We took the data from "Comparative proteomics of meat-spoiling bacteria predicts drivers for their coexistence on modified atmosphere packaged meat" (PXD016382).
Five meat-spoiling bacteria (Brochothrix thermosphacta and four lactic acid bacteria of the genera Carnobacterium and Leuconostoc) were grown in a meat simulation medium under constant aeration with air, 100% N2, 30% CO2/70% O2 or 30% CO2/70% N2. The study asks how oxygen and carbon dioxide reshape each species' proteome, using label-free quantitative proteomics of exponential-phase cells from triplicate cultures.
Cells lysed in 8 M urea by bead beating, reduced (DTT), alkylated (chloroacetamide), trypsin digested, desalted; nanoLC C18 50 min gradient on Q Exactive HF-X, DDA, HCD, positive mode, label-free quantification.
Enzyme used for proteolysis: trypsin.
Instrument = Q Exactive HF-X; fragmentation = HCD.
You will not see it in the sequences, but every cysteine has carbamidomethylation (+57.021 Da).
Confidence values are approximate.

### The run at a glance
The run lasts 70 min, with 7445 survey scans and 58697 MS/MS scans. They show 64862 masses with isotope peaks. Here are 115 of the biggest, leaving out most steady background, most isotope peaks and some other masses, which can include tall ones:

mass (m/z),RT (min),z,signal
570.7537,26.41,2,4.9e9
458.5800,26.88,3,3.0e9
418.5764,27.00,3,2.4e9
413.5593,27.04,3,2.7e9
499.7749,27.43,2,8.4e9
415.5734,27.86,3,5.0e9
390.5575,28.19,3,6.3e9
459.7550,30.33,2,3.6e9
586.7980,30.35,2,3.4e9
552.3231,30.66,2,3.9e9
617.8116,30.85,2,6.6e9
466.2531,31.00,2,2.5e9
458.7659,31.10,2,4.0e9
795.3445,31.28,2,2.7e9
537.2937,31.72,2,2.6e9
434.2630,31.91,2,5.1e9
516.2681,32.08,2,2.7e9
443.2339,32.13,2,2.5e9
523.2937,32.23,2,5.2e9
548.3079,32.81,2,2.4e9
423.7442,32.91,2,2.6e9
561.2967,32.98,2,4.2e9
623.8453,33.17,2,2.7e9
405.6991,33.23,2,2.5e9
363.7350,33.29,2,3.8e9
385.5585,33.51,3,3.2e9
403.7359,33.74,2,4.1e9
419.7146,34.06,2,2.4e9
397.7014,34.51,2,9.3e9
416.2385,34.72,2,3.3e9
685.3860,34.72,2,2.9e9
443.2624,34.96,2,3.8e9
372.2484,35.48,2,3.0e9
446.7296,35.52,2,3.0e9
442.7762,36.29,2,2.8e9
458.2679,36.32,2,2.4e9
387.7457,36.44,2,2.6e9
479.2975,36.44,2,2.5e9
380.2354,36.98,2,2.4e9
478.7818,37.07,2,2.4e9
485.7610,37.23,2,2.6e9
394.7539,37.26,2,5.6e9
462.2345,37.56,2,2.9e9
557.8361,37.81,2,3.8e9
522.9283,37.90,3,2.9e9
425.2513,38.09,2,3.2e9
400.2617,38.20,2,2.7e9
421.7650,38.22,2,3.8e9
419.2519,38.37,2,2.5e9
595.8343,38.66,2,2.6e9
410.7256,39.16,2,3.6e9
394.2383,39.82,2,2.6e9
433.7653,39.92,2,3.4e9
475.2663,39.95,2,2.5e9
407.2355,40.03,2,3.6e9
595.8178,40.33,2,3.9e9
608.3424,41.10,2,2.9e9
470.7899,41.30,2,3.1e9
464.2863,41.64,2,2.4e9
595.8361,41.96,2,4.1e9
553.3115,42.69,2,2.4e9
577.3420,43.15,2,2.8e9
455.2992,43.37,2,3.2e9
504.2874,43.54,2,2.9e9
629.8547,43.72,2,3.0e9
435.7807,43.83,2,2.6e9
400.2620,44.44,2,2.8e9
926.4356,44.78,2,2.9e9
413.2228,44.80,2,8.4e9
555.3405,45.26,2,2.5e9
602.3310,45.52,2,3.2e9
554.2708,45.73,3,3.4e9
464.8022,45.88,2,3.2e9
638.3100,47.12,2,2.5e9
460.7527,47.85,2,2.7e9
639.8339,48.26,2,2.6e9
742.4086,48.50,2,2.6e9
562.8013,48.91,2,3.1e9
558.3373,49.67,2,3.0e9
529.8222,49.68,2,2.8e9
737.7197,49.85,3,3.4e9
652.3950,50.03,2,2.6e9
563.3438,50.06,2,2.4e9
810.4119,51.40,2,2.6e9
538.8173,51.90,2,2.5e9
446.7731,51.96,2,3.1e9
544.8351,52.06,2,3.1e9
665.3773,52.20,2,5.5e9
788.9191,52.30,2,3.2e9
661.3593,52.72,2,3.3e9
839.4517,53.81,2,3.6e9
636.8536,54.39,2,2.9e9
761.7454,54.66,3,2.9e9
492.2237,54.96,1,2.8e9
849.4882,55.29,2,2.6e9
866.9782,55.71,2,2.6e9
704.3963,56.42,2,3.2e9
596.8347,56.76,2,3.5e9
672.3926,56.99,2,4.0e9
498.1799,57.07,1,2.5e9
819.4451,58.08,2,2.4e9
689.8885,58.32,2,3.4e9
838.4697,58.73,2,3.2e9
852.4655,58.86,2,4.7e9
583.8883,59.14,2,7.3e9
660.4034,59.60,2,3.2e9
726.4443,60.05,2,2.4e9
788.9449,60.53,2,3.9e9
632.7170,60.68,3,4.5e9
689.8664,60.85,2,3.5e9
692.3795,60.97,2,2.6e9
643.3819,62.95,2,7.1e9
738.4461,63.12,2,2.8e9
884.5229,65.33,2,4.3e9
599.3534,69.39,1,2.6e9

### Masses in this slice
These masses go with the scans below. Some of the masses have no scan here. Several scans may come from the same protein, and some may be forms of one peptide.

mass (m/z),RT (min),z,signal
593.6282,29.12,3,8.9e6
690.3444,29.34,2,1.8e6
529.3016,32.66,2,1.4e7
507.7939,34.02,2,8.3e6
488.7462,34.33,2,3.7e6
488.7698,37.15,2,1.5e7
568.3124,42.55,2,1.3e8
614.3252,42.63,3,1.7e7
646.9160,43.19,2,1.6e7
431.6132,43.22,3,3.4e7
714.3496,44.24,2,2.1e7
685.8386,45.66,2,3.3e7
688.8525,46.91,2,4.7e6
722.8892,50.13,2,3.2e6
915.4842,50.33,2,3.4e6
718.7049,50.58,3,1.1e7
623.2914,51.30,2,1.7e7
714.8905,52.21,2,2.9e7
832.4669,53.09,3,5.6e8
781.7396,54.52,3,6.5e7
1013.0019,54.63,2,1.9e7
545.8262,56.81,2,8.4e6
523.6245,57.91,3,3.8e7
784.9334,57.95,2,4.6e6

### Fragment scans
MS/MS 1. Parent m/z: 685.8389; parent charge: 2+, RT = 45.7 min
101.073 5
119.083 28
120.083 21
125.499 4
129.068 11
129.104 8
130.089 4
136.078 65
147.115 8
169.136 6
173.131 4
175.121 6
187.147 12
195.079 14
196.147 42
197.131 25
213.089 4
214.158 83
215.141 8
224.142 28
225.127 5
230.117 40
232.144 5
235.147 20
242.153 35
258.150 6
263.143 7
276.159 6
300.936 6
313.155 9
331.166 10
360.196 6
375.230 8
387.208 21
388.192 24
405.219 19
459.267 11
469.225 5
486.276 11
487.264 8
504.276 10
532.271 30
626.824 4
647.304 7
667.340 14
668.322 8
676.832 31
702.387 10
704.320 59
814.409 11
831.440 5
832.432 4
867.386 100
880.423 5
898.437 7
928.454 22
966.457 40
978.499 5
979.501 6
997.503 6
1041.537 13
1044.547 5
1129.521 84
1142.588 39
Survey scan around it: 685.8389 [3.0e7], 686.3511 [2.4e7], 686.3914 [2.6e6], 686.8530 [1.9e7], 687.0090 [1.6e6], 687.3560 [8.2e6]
Top candidate: QIYVYGDNWGR
Confidence: confident, 99%
Source protein: ABC transporter substrate-binding protein (BTBSAS_10010, A0A1D2KS97)
Peak identities: a1 101.073, immonium Y 136.078, y1 175.121, a2 214.158, b2-H2O 224.142, b2-NH3 225.127, y2 232.144, internal YV-CO 235.147, b2 242.153, internal YV 263.143, b3-H2O 387.208, b3-NH3 388.192, b3 405.219, b4-H2O 486.276, b4-NH3 487.264, y4 532.271, y5 647.304, precursor-H2O++ 676.832, y6 704.320, y7 867.386, y8 966.457, y9 1129.521
Another precursor seems to contribute: TQTLNFYEVEK, 2+, precursor 686.35. Ions: y1 147.115, b2 230.117, y2 276.159, b3 331.166, y3 375.230, y4 504.276, y5 667.340, y6 814.409, y7 928.454, y8 1041.537, y9 1142.588

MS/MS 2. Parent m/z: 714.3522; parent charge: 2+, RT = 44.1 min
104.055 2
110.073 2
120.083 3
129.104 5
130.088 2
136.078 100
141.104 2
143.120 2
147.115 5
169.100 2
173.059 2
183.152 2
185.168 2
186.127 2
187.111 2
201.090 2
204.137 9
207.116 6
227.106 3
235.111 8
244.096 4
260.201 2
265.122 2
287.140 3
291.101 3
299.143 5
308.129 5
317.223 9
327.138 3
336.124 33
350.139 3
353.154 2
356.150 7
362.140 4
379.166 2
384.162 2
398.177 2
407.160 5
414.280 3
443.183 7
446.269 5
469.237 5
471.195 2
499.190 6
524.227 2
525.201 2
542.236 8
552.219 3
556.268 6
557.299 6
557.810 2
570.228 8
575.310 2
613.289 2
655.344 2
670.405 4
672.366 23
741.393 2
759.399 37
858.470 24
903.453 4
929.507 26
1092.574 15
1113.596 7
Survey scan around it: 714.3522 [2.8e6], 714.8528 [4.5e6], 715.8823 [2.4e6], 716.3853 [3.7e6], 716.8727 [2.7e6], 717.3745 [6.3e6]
Top candidate: DGYYAVSPEEIGK
Confidence: confident, 99%
Source protein: ABC transporter substrate-binding protein (BTBSAS_10010, A0A1D2KS97)
Peak identities: y1-H2O 129.104, y1-NH3 130.088, immonium Y 136.078, y1 147.115, b2 173.059, y2-H2O 186.127, y2-NH3 187.111, y2 204.137, internal YA-CO 207.116, internal PE 227.106, internal YA 235.111, internal YY-CO 299.143, a3 308.129, y3 317.223, internal YY 327.138, b3 336.124, internal PEE 356.150, internal GYY 384.162, internal YYA 398.177, internal SPEE 443.183, y4 446.269, internal PEEI 469.237, a4 471.195, b4 499.190, a5 542.236, b5-H2O 552.219, y5-H2O 557.299, b5 570.228, y5 575.310, y6-NH3 655.344, y6 672.366, y7-H2O 741.393, y7 759.399, y8 858.470, y9 929.507, y10 1092.574

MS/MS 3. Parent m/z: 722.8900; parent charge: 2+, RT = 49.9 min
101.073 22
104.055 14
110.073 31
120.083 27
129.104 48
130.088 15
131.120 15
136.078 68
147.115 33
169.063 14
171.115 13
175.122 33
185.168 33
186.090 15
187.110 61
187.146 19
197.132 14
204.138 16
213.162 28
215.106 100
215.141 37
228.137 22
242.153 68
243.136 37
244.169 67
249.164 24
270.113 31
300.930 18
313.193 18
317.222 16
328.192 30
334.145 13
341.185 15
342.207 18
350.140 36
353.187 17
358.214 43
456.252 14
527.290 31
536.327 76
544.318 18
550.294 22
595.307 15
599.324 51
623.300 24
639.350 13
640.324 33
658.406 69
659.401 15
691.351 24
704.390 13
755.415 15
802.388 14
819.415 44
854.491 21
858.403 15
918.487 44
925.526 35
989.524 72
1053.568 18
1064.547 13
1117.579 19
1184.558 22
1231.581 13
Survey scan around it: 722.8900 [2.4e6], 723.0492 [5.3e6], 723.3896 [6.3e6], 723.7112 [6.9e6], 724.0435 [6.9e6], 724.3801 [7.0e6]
Top candidate: DVLQAVQM[Oxidation]SVNPK
Confidence: confident, 99%
Source protein: Flotillin-like protein FloA (yqfA, A0A1D2LVS8)
Peak identities: immonium Q 101.073, immonium M 104.055, y1-H2O 129.104, y1-NH3 130.088, y1 147.115, a2 187.110, b2 215.106, y2 244.169, internal LQA 313.193, b3 328.192, internal M[Oxidation]SV 334.145, y3-NH3 341.185, y3 358.214, b4 456.252, b5 527.290, y5 544.318, y10-H2O++ 550.294, y6 691.351, y7-CH4SO 755.415, y7-NH3 802.388, y7 819.415, y8-CH4SO 854.491, y8 918.487, y9-CH4SO 925.526, y9 989.524, y10 1117.579

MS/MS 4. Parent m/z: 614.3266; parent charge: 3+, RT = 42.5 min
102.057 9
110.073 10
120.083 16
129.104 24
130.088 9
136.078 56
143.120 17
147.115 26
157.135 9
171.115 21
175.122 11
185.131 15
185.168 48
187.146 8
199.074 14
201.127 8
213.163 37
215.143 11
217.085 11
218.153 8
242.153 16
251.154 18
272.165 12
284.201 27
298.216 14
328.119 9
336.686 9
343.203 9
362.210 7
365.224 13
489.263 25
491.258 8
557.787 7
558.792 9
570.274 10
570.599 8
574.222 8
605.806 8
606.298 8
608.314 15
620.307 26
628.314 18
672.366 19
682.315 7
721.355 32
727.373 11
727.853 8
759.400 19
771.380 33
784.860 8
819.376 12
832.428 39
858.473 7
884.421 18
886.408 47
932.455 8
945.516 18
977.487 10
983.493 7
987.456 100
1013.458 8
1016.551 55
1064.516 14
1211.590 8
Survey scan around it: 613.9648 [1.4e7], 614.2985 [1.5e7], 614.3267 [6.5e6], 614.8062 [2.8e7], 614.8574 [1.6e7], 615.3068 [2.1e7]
Relative to scan 2, this peptide measures about 413.27 Da heavier. Recurring here: that scan's y1, y6, y7 and y8. Shifted by that mass: scan 2's b5 to 983.493 (b9 here).
Top candidate: TALKDGYYAVSPEEIGK
Confidence: probable, 90%
Source protein: ABC transporter substrate-binding protein (BTBSAS_10010, A0A1D2KS97)
Peak identities: immonium E 102.057, y1-H2O 129.104, y1-NH3 130.088, immonium Y 136.078, y1 147.115, y6++ 336.686, precursor-H2O+++ 608.314, y11++ 628.314, y6 672.366, y7 759.400, y8 858.473, b9 983.493
Another precursor seems to contribute: ESEYTMGAWR, 2+, precursor 615.28. Ions: y1 175.122, b2 217.085, y4 489.263, y5 620.307, y6 721.355, y7 884.421, y8 1013.458

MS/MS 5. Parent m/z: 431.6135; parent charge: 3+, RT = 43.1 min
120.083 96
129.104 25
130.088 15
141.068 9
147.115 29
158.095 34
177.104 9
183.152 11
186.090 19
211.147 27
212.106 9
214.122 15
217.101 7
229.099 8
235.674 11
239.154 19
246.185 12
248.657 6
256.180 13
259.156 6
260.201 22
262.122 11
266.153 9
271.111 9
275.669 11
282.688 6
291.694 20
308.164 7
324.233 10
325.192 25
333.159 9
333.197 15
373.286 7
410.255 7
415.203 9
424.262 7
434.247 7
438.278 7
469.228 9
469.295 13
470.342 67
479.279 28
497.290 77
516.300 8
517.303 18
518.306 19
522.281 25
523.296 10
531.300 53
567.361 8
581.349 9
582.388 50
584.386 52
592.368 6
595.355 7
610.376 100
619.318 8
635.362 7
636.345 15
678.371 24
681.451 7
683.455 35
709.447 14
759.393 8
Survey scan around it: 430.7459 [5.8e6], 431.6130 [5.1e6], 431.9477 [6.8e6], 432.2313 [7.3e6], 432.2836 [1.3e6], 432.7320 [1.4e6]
Top candidate: VRPGSIVNPLIK
Confidence: confident, 99%
Source protein: Flotillin-like protein FloA (yqfA, A0A1D2LVS8)
Peak identities: b2-NH3++ 120.083, y1-H2O 129.104, y1-NH3 130.088, y1 147.115, internal PL-CO 183.152, internal PL 211.147, internal NP 212.106, internal VN 214.122, y4++ 235.674, b2-NH3 239.154, b2 256.180, y2 260.201, internal PLI 324.233, internal NPL 325.192, y3 373.286, b4 410.255, internal IVNP 424.262, internal NPLI 438.278, a5 469.295, y4 470.342, b5-H2O 479.279, b5 497.290, y5-NH3 567.361, y5 584.386, b6-H2O 592.368, b6 610.376, a7 681.451, y6 683.455, b7 709.447
Another precursor seems to contribute: NAFPTWK, 2+, precursor 432.23. Ions: b2 186.090, b3 333.159, y2 333.197, y3 434.247, y4 531.300, y5 678.371

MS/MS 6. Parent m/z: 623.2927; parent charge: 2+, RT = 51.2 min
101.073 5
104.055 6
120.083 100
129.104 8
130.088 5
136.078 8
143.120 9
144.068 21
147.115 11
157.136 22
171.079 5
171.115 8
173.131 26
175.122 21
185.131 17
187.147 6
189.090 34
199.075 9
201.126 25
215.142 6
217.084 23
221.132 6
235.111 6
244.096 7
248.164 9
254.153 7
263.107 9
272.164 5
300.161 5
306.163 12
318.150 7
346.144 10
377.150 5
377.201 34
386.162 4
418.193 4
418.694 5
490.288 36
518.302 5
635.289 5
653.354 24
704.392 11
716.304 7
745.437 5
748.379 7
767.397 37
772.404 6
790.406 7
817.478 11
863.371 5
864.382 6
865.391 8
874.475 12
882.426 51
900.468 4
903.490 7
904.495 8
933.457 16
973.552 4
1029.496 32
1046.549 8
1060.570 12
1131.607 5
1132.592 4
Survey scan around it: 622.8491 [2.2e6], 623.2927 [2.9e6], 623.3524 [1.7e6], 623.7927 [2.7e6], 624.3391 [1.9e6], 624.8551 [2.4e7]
Top candidate: DTFDNYLAMR
Confidence: confident, 99%
Source protein: LysR family transcriptional regulator (BTBSAS_20167, A0A1D2KZ27)
Peak identities: immonium M 104.055, immonium F 120.083, immonium Y 136.078, y1 175.122, a2 189.090, b2-H2O 199.075, b2 217.084, internal FD-CO 235.111, internal FD 263.107, y2 306.163, b3-H2O 346.144, internal FDN 377.150, y3 377.201, y4 490.288, y5 653.354, y6 767.397, y7-NH3 865.391, y7 882.426, y8 1029.496
Another precursor seems to contribute: LADQLDDLITK, 2+, precursor 622.85. Ions: y1 147.115, b2 185.131, y2 248.164, b3 300.161, y6 704.392, y7 817.478, y9 1060.570, y10 1131.607

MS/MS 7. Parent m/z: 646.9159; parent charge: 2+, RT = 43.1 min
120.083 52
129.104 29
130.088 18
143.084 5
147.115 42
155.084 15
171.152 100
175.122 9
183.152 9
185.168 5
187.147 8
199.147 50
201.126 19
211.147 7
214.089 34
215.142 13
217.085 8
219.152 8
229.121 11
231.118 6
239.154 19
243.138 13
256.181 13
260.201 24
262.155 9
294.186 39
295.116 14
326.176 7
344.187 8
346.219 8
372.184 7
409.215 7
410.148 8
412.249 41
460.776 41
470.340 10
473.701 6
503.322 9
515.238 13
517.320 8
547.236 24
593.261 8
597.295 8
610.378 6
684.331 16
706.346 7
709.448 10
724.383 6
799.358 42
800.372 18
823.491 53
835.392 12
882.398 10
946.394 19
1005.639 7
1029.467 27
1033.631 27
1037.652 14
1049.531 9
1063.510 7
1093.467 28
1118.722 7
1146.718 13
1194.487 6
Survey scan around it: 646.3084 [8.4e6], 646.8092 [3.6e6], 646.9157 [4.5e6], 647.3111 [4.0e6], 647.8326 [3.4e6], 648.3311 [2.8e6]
The same neutral mass as scan 5, at another charge and at about the same time. The peaks in common include scan 5's b2, b6, b7, y1, y2 and y4.
Top candidate: VRPGSIVNPLIK
Confidence: confident, 99%
Source protein: Flotillin-like protein FloA (yqfA, A0A1D2LVS8)
Peak identities: y1-H2O 129.104, y1-NH3 130.088, y1 147.115, b2-NH3 239.154, b2 256.181, y2 260.201, b7-H2O++ 346.219, b8++ 412.249, b9++ 460.776, y4 470.340, b10++ 517.320, b6 610.378, b7 709.448, b8 823.491, a10 1005.639, b10 1033.631, y10 1037.652, a11 1118.722, b11 1146.718
Another precursor seems to contribute: VVFM[Oxidation]DSSTDFK, 2+, precursor 646.31. Ions: b2 199.147, y2 294.186, y3 409.215, y5 597.295, y6 684.331, y7 799.358, y8 946.394, y9 1093.467

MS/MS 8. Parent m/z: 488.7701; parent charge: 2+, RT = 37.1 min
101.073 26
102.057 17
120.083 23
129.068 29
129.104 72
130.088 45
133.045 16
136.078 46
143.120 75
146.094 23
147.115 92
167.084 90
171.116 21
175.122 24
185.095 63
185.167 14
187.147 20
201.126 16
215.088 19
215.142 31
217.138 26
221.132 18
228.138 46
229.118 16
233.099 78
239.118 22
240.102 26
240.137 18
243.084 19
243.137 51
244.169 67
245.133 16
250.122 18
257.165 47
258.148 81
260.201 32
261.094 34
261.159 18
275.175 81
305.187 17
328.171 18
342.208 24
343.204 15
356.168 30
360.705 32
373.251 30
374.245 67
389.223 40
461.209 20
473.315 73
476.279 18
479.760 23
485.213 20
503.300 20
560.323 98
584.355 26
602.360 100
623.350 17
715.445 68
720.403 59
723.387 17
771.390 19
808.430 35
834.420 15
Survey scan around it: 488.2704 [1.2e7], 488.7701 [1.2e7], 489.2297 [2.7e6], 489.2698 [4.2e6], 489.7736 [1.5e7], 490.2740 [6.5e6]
Top candidate: EMIEVVQK picked at isotope +1
Confidence: confident, 99%
Source protein: LysR family transcriptional regulator (BTBSAS_20167, A0A1D2KZ27)
Peak identities: immonium Q 101.073, a1 102.057, y1-H2O 129.104, y1-NH3 130.088, y1 147.115, a2 233.099, b2-H2O 243.084, y2-H2O 257.165, y2-NH3 258.148, b2 261.094, y2 275.175, internal IEV 342.208, b3-H2O 356.168, y3 374.245, y4 473.315, precursor-NH3++ 479.760, b4-H2O 485.213, y5 602.360, y6 715.445

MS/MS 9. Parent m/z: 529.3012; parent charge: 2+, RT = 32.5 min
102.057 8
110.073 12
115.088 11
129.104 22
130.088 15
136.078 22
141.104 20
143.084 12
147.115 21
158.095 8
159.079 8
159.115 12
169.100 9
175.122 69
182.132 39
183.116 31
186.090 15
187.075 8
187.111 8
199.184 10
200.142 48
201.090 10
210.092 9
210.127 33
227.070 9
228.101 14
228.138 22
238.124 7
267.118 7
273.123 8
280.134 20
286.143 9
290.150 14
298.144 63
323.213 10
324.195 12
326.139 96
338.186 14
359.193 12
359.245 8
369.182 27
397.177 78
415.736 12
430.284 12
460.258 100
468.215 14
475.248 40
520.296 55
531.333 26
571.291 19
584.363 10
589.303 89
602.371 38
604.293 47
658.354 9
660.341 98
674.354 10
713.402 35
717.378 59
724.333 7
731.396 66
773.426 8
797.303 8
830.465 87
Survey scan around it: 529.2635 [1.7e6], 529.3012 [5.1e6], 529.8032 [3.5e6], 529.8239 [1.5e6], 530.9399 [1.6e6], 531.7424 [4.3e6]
Top candidate: QVILEHYR
Confidence: confident, 99%
Source protein: Iron-sulfur cluster assembly sulfur-transfer protein (Zn(2+)-dependent) (sufU, A0A1D2LW02)
Peak identities: immonium E 102.057, immonium H 110.073, immonium Y 136.078, y1-NH3 158.095, y1 175.122, a2 200.142, b2-H2O 210.127, b2 228.138, b3-H2O 323.213, b3-NH3 324.195, y2 338.186, y5++ 359.193, y6++ 415.736, y3 475.248, precursor-H2O++ 520.296, y4 604.293, y5 717.378, y6 830.465

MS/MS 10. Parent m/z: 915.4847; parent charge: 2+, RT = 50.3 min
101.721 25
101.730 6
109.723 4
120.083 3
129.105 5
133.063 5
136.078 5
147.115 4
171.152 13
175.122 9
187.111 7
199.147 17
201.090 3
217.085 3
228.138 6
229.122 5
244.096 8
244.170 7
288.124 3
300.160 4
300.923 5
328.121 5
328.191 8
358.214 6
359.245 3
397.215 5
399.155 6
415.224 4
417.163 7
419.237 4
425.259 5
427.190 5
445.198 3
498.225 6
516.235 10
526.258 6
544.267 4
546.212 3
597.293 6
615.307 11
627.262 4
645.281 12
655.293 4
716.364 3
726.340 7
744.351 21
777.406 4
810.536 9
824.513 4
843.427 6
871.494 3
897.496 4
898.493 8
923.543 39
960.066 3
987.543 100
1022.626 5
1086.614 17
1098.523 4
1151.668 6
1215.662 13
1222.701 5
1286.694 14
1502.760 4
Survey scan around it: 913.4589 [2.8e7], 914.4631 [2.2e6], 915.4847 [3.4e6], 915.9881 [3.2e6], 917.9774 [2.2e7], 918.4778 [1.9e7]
Top candidate: VVESEAEVPLAM[Oxidation]AEALR
Confidence: confident, 99%
Source protein: Flotillin-like protein FloA (yqfA, A0A1D2LVS8)
Peak identities: a2 171.152, y1 175.122, b2 199.147, internal EA 201.090, internal ES 217.085, internal VE 229.122, internal SEA 288.124, internal AEV 300.160, b3 328.191, y3 359.245, b4-H2O 397.215, b4 415.224, internal VESE 445.198, b5-H2O 526.258, b5 544.267, b6-H2O 597.293, b6 615.307, b7-H2O 726.340, b7 744.351, y7 777.406, b8 843.427, y9-CH4SO 923.543, y9 987.543, y10 1086.614, y11 1215.662, y12-CH4SO 1222.701, y12 1286.694, y14 1502.760

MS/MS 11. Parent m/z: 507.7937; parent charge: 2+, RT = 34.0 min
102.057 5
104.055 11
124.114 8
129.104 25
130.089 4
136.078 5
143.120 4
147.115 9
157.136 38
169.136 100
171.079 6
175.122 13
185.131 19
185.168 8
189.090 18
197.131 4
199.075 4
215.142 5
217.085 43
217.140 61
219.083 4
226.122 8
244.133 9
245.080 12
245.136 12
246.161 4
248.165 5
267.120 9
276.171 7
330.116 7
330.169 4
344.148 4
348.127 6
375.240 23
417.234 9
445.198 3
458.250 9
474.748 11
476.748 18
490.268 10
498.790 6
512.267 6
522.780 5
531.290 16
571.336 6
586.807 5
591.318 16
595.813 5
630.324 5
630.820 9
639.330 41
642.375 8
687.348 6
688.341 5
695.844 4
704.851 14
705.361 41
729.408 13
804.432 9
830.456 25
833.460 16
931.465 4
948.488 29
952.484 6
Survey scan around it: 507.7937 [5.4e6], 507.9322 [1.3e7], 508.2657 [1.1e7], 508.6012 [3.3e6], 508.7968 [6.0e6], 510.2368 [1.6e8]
Top candidate: unknown

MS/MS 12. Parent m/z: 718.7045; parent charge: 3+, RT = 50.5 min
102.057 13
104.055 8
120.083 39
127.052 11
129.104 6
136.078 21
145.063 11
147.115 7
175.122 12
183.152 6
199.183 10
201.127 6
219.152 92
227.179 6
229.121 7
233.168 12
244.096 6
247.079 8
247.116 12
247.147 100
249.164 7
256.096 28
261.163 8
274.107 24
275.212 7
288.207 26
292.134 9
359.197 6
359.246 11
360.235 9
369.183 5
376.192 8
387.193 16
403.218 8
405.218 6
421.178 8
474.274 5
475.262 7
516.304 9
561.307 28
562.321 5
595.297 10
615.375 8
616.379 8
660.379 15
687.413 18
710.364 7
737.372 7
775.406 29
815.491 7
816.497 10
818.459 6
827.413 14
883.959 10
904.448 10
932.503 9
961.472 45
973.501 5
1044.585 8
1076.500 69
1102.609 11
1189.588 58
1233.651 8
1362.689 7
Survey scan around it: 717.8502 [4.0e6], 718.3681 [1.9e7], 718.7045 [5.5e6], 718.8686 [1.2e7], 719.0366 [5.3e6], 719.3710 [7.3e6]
Top candidate: GSEIIYQEMGLNMPESVKK picked at isotope +1
Confidence: confident, 99%
Source protein: ABC transporter substrate-binding protein (BTBSAS_10010, A0A1D2KS97)
Peak identities: immonium E 102.057, immonium M 104.055, b2-H2O 127.052, y1-H2O 129.104, immonium Y 136.078, b2 145.063, y1 147.115, b3-H2O 256.096, b3 274.107, y2 275.212, a4 359.197, b4-H2O 369.183, b4 387.193, internal IYQ 405.218, internal YQE 421.178, y6 687.413, y13-NH3++ 737.372, y7 818.459, y14++ 827.413, y15++ 883.959, y8 932.503, y10 1102.609, y11 1233.651, y12 1362.689

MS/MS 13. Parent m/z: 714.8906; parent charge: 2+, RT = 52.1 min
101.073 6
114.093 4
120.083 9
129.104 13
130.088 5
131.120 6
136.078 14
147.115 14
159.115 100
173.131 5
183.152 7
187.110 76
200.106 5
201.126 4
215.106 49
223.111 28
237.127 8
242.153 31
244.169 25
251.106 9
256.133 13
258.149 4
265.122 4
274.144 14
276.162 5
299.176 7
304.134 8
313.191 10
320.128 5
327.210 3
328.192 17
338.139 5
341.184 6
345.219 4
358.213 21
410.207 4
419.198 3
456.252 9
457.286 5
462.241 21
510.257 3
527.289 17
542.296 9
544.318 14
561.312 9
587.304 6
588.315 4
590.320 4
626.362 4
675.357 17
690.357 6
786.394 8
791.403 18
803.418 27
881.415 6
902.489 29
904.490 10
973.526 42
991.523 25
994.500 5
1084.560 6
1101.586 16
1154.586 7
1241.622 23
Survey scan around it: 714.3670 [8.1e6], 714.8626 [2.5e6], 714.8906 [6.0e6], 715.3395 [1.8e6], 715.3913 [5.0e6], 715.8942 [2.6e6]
Against scan 3, this peptide measures about 16.00 Da lighter. The peaks in common include scan 3's b2, b3, b4, b5, y1, y2, y3 and y5. Shifted by that mass: that scan's y6 to 675.357, y7 to 803.418, y8 to 902.489, y9 to 973.526, y10 to 1101.586.
Top candidate: DVLQAVQMSVNPK
Confidence: confident, 99%
Source protein: Flotillin-like protein FloA (yqfA, A0A1D2LVS8)
Peak identities: immonium Q 101.073, y1-H2O 129.104, y1-NH3 130.088, y1 147.115, a2 187.110, internal QA 200.106, b2 215.106, internal LQ 242.153, y2 244.169, internal QAV 299.176, internal LQA 313.191, b3 328.192, y3-NH3 341.184, y3 358.213, b4 456.252, y4 457.286, b5-NH3 510.257, b5 527.289, y10-H2O++ 542.296, y5 544.318, b6 626.362, y6 675.357, y7-NH3 786.394, y7 803.418, y8 902.489, y9 973.526, y10-NH3 1084.560, y10 1101.586

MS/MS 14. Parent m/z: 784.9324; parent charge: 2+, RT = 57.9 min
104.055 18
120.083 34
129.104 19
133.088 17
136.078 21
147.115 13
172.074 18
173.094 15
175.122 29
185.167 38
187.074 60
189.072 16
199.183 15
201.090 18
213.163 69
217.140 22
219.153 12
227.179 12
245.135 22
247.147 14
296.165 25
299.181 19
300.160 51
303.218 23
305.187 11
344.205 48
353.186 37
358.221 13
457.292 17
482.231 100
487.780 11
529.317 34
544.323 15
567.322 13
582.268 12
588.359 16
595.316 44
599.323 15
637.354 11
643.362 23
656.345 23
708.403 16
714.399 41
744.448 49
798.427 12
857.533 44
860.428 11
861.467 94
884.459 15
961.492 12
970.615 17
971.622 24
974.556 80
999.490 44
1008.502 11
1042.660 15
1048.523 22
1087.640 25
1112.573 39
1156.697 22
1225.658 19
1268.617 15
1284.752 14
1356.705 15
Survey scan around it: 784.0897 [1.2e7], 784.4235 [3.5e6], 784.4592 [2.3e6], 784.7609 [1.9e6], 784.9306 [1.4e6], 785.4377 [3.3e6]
Top candidate: VLMLIDDIGDLSHK
Confidence: confident, 99%
Source protein: LysR family transcriptional regulator (BTBSAS_20167, A0A1D2KZ27)
Peak identities: immonium M 104.055, y1-H2O 129.104, y1 147.115, a2 185.167, b2 213.163, b3 344.205, internal LML 358.221, b4 457.292, y5 599.323, y6 656.345, y8 884.459, y9 999.490, y10 1112.573, y11 1225.658, y12 1356.705

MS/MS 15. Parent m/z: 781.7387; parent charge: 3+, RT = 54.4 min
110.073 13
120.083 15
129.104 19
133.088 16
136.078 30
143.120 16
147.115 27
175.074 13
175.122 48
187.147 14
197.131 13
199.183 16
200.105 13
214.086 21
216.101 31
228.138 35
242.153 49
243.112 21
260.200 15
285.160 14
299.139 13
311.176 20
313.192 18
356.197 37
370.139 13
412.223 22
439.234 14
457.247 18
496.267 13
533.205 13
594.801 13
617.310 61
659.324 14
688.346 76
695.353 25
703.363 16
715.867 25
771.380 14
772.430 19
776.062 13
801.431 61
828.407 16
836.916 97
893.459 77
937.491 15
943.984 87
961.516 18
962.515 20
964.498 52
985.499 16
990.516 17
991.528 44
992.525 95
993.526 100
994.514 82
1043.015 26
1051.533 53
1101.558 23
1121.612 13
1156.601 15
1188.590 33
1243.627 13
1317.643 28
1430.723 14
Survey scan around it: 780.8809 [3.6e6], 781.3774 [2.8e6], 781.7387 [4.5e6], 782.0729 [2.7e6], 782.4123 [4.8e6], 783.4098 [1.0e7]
Top candidate: AGLNTTINQLESHYLAGGNVDR
Confidence: confident, 99%
Source protein: Flotillin-like protein FloA (yqfA, A0A1D2LVS8)
Peak identities: immonium H 110.073, immonium Y 136.078, y1 175.122, internal NT 216.101, internal LN 228.138, b3 242.153, internal NQ 243.112, internal GLN 285.160, b4 356.197, b5-H2O 439.234, b5 457.247, y11++ 594.801, y6 617.310, y12++ 659.324, y7 688.346, y13++ 715.867, y14-NH3++ 771.380, precursor-NH3+++ 776.062, y8 801.431, y15-NH3++ 828.407, y15++ 836.916, y16++ 893.459, y17++ 943.984, y9 964.498, y18-H2O++ 985.499, y18++ 994.514, y19-NH3++ 1043.015, y19++ 1051.533, y10 1101.558, y11 1188.590, y12 1317.643, y13 1430.723

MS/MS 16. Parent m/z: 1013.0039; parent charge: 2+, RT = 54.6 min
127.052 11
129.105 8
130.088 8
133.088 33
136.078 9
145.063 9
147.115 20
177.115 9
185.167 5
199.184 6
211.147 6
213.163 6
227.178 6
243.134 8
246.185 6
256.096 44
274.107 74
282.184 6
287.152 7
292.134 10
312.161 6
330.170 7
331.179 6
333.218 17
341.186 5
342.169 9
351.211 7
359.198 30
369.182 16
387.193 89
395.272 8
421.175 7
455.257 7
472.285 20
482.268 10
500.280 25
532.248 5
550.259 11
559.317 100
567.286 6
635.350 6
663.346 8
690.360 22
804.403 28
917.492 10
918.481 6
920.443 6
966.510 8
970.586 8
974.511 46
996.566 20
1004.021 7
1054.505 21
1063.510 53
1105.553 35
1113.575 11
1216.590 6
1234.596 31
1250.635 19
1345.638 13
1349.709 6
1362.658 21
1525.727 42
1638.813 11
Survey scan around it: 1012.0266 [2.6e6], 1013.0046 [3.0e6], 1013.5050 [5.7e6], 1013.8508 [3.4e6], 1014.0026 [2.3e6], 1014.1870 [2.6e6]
Top candidate: GSEIIYQEMGLNMPESVK
Confidence: confident, 99%
Source protein: ABC transporter substrate-binding protein (BTBSAS_10010, A0A1D2KS97)
Peak identities: b2-H2O 127.052, y1-H2O 129.105, y1-NH3 130.088, immonium Y 136.078, b2 145.063, y1 147.115, internal II-CO 199.184, internal II 227.178, y2 246.185, b3-H2O 256.096, b3 274.107, internal YQ 292.134, internal SEI-H2O 312.161, internal SEI 330.170, y3 333.218, a4 359.198, b4-H2O 369.182, b4 387.193, internal YQE 421.175, a5 472.285, b5-H2O 482.268, b5 500.280, y5 559.317, a6 635.350, b6 663.346, y6 690.360, y7 804.403, y8 917.492, b8 920.443, y9 974.511, y10 1105.553, y11-H2O 1216.590, y11 1234.596, y12-NH3 1345.638, y12 1362.658, y13 1525.727, y14 1638.813

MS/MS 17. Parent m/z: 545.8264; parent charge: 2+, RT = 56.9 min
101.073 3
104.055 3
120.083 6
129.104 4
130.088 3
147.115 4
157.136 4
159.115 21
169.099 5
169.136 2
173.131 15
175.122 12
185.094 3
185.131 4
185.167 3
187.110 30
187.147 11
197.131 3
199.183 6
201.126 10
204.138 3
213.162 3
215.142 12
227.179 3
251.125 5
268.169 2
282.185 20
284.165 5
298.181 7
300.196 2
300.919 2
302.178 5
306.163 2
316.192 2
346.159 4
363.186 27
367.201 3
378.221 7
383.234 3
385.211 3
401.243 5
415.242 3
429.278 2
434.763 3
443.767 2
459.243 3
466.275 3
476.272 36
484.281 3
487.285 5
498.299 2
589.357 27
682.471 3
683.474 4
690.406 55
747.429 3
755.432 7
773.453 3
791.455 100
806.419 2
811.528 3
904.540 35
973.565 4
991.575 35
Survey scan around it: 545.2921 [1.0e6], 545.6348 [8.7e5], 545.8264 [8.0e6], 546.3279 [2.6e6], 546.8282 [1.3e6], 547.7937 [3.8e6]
Top candidate: VSITTLIGMR
Confidence: confident, 99%
Source protein: Flotillin-like protein FloA (yqfA, A0A1D2LVS8)
Peak identities: immonium M 104.055, a2 159.115, b2-H2O 169.099, internal SI-CO 173.131, y1 175.122, b2 187.110, internal IT-CO 187.147, internal IT-H2O 197.131, internal LI-CO 199.183, internal SI 201.126, internal IT 215.142, internal LI 227.179, b3-H2O 282.185, internal ITT-H2O 298.181, b3 300.196, y2 306.163, internal ITT 316.192, y3-NH3 346.159, y3 363.186, b4-H2O 383.234, b4 401.243, internal LIGM 415.242, internal ITTL 429.278, y8-H2O++ 443.767, y4-NH3 459.243, y4 476.272, b5-H2O 484.281, y9-H2O++ 487.285, y5 589.357, y6 690.406, y7 791.455, y8 904.540, y9-H2O 973.565, y9 991.575

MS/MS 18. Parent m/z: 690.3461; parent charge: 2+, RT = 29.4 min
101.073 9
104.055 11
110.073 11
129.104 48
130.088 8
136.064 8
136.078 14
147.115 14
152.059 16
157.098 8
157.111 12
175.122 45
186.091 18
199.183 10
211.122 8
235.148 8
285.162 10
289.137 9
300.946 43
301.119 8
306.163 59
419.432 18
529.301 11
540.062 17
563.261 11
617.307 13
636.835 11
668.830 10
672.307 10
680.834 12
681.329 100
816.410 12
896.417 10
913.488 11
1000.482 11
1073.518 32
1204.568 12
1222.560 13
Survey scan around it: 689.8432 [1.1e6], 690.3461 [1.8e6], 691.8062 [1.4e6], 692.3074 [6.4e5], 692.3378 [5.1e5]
Top candidate: RAMAVASEQEMR picked at isotope +1
Confidence: likely, 80%
Competing matches: something unlisted [unlikely, 20%]
Source protein: Flotillin-like protein FloA (yqfA, A0A1D2LVS8), if the peptide is right
Peak identities: immonium Q 101.073, immonium M 104.055, y1-H2O 157.111, y1 175.122, b2-NH3 211.122, y2-NH3 289.137, y2 306.163, b5 529.301, y4 563.261, precursor-H2O++ 680.834, precursor-NH3++ 681.329, b8 816.410, b10 1073.518, b11 1204.568, y11 1222.560

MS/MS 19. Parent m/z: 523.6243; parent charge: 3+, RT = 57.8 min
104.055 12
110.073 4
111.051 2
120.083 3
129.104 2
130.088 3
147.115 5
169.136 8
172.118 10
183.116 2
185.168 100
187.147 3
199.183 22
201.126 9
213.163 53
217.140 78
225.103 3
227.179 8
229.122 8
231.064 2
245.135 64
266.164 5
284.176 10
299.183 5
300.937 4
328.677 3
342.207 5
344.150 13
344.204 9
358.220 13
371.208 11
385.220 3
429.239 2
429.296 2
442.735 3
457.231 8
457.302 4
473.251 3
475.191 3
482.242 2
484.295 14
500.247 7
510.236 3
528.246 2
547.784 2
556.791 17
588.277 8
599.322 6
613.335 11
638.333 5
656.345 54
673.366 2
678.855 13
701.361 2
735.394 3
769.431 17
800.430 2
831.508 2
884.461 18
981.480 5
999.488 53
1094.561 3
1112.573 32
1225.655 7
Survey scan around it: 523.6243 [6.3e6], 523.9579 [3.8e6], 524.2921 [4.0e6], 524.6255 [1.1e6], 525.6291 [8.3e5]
The same neutral mass as scan 14, in a different charge state and at about the same time. Recurring here: that scan's b3, y1, y5, y6, y8, y9, y10 and y11.
Top candidate: VLMLIDDIGDLSHK
Confidence: confident, 99%
Source protein: LysR family transcriptional regulator (BTBSAS_20167, A0A1D2KZ27)
Peak identities: immonium M 104.055, immonium H 110.073, y1-H2O 129.104, y1-NH3 130.088, y1 147.115, internal LS-H2O 183.116, a2 185.168, internal LI-CO 199.183, internal LS 201.126, b2 213.163, internal LM-CO 217.140, internal SH 225.103, internal LI 227.179, internal ID 229.122, internal DD 231.064, internal LM 245.135, y2-H2O 266.164, y2 284.176, y6++ 328.677, internal LID 342.207, internal IDD 344.150, b3 344.204, internal LML 358.220, y3 371.208, y7++ 385.220, y8++ 442.735, internal MLID 473.251, y4 484.295, y9++ 500.247, y10-H2O++ 547.784, y10++ 556.791, y5 599.322, y11++ 613.335, y6-H2O 638.333, y6 656.345, y12++ 678.855, y13++ 735.394, y7 769.431, b7 800.430, y8 884.461, y9-H2O 981.480, y9 999.488, y10-H2O 1094.561, y10 1112.573, y11 1225.655

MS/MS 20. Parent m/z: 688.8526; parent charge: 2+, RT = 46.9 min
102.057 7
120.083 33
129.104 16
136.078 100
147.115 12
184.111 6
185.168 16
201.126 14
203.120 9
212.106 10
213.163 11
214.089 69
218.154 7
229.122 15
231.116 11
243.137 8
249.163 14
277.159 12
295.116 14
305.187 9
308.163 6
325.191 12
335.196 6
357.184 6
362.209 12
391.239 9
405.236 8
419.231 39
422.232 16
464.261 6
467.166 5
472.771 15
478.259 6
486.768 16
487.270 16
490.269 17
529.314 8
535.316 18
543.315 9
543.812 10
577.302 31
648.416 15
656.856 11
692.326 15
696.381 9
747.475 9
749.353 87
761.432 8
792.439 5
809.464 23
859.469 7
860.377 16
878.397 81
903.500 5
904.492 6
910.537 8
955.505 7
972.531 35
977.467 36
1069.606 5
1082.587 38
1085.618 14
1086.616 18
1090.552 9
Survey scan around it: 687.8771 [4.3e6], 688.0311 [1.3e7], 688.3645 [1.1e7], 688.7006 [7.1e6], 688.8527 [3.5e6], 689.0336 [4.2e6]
Top candidate: FM[Oxidation]GDYVILSTSK
Confidence: confident, 99%
Source protein: ABC transporter substrate-binding protein (BTBSAS_10010, A0A1D2KS97)
Peak identities: immonium F 120.083, y1-H2O 129.104, immonium Y 136.078, y1 147.115, b2-CH4SO 231.116, b2 295.116, y3 335.196, y4 422.232, b4 467.166, y5 535.316, precursor-CH4SO++ 656.856, y7 747.475, y8 910.537, y10 1082.587
Another precursor seems to contribute: NPLKNELYLVEGDSAGGSAK, 3+, precursor 688.03. Ions: b2 212.106, y2 218.154, y3 305.187, b3 325.191, y4 362.209, y5 419.231, y6 490.269, y7 577.302, b6 696.381, y9 749.353, b7 809.464, y10 878.397, b8 972.531, y11 977.467, b9 1085.618, y12 1090.552

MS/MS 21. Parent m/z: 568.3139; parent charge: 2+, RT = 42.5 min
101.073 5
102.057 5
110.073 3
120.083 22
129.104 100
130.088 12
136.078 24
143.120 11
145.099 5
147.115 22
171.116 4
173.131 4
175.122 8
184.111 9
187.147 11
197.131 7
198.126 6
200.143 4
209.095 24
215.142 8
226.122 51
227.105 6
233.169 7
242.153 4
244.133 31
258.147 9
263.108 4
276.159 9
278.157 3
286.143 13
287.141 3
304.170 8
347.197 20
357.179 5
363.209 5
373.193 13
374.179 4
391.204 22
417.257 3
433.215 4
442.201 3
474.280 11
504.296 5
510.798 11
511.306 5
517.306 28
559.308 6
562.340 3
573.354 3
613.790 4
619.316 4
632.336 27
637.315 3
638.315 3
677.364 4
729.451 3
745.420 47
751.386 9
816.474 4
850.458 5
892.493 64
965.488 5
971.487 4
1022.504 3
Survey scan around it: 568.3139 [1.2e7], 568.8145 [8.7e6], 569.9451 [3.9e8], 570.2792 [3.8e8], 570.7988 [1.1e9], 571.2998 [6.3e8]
Top candidate: DKFLDGLAEK
Confidence: confident, 99%
Source protein: Lactate utilization protein C (CNY62_08475, A0A291BZ09)
Peak identities: immonium E 102.057, immonium F 120.083, y1-H2O 129.104, y1-NH3 130.088, y1 147.115, b2-H2O 226.122, b2-NH3 227.105, internal GLA 242.153, b2 244.133, y2-H2O 258.147, y2 276.159, y3 347.197, internal DGLA 357.179, a3 363.209, b3-H2O 373.193, b3-NH3 374.179, b3 391.204, internal FLDG 433.215, y9++ 510.798, y5 517.306, precursor-H2O++ 559.308, b5 619.316, y6 632.336, y7 745.420, y8 892.493
Another precursor seems to contribute: LGDVGDYIQR, 2+, precursor 568.30. Ions: b2 171.116, y1 175.122, b3 286.143, y6 751.386, y7 850.458, y8 965.488, y9 1022.504

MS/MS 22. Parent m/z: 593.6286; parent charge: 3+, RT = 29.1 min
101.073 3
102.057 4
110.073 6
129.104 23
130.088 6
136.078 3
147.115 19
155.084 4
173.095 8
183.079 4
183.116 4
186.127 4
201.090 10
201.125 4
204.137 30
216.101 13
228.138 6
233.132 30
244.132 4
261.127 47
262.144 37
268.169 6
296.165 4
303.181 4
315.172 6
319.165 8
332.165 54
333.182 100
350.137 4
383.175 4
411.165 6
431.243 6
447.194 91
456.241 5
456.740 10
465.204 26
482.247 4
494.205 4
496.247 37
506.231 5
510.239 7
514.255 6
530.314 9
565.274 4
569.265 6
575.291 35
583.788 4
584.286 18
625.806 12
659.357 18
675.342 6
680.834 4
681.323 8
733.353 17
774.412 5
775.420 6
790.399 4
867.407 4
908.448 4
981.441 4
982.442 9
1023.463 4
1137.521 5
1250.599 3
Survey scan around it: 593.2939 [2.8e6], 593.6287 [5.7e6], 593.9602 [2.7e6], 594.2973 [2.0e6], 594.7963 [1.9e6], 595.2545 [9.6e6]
Top candidate: EAISQLNDSSEESKNK
Confidence: probable, 90%
Source protein: Flotillin-like protein FloA (yqfA, A0A1D2LVS8)
Peak identities: immonium Q 101.073, a1 102.057, y1-H2O 129.104, y1-NH3 130.088, y1 147.115, a2 173.095, b2-H2O 183.079, b2 201.090, y2-NH3 244.132, b3-H2O 296.165, y10++ 569.265, y11++ 625.806, y12-H2O++ 680.834, y12-NH3++ 681.323, y13++ 733.353, y8 908.448, y10 1137.521, y11 1250.599

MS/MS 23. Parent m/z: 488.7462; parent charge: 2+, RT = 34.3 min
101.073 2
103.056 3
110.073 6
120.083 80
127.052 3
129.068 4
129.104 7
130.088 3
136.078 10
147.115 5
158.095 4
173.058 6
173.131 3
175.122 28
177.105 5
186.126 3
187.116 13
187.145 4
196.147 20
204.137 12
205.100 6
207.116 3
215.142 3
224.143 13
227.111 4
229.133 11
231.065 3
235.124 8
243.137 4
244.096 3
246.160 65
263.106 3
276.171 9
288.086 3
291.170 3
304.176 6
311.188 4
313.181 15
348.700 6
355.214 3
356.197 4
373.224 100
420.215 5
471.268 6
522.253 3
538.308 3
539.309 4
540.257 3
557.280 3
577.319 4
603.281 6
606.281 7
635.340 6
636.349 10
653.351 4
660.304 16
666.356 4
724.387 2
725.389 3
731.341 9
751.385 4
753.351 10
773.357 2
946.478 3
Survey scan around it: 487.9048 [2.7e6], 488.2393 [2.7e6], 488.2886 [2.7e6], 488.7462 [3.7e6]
Top candidate: no peptide assigned

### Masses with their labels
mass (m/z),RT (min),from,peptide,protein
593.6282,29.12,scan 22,EAISQLNDSSEESKNK,yqfA
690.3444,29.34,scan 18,RAMAVASEQEMR picked at isotope +1 (uncertain),"yqfA, if the peptide is right"
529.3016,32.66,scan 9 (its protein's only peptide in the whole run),QVILEHYR,sufU (rests on one peptide)
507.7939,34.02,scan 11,no label,-
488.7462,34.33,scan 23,no label,-
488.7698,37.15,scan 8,EMIEVVQK picked at isotope +1,LysR family transcriptional regulator (A0A1D2KZ27)
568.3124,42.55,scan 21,DKFLDGLAEK,Lactate utilization protein C (A0A291BZ09)
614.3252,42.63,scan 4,TALKDGYYAVSPEEIGK,ABC transporter substrate-binding protein (A0A1D2KS97)
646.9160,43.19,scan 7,VRPGSIVNPLIK,yqfA
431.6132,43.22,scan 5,VRPGSIVNPLIK,yqfA
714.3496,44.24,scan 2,DGYYAVSPEEIGK,ABC transporter substrate-binding protein (A0A1D2KS97)
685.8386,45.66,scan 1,QIYVYGDNWGR,ABC transporter substrate-binding protein (A0A1D2KS97)
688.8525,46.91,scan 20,FM[Oxidation]GDYVILSTSK,ABC transporter substrate-binding protein (A0A1D2KS97)
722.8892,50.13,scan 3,DVLQAVQM[Oxidation]SVNPK,yqfA
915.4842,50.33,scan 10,VVESEAEVPLAM[Oxidation]AEALR,yqfA
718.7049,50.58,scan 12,GSEIIYQEMGLNMPESVKK picked at isotope +1,ABC transporter substrate-binding protein (A0A1D2KS97)
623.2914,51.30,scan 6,DTFDNYLAMR,LysR family transcriptional regulator (A0A1D2KZ27)
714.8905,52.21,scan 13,DVLQAVQMSVNPK,yqfA
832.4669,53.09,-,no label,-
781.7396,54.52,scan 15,AGLNTTINQLESHYLAGGNVDR,yqfA
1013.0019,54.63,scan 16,GSEIIYQEMGLNMPESVK,ABC transporter substrate-binding protein (A0A1D2KS97)
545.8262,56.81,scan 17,VSITTLIGMR,yqfA
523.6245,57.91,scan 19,VLMLIDDIGDLSHK,LysR family transcriptional regulator (A0A1D2KZ27)
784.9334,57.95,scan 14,VLMLIDDIGDLSHK,LysR family transcriptional regulator (A0A1D2KZ27)

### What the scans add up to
- Scans 1, 2, 4, 12, 16 and 20: 6 peptides of ABC transporter substrate-binding protein (BTBSAS_10010, A0A1D2KS97). These scans cover residues 195-253 of its 307 residues.
- Scans 3, 5, 7, 10, 13, 15, 17 and 22: 6 peptides of Flotillin-like protein FloA (yqfA, A0A1D2LVS8). These scans cover residues 44-53, 57-68, 72-93, 122-134, 279-295 and 318-333 of its 335 residues. Scan 18 may belong here too.
- Scans 6, 8, 14 and 19: 3 peptides of LysR family transcriptional regulator (BTBSAS_20167, A0A1D2KZ27). These scans cover residues 71-84, 200-209 and 282-289 of its 292 residues.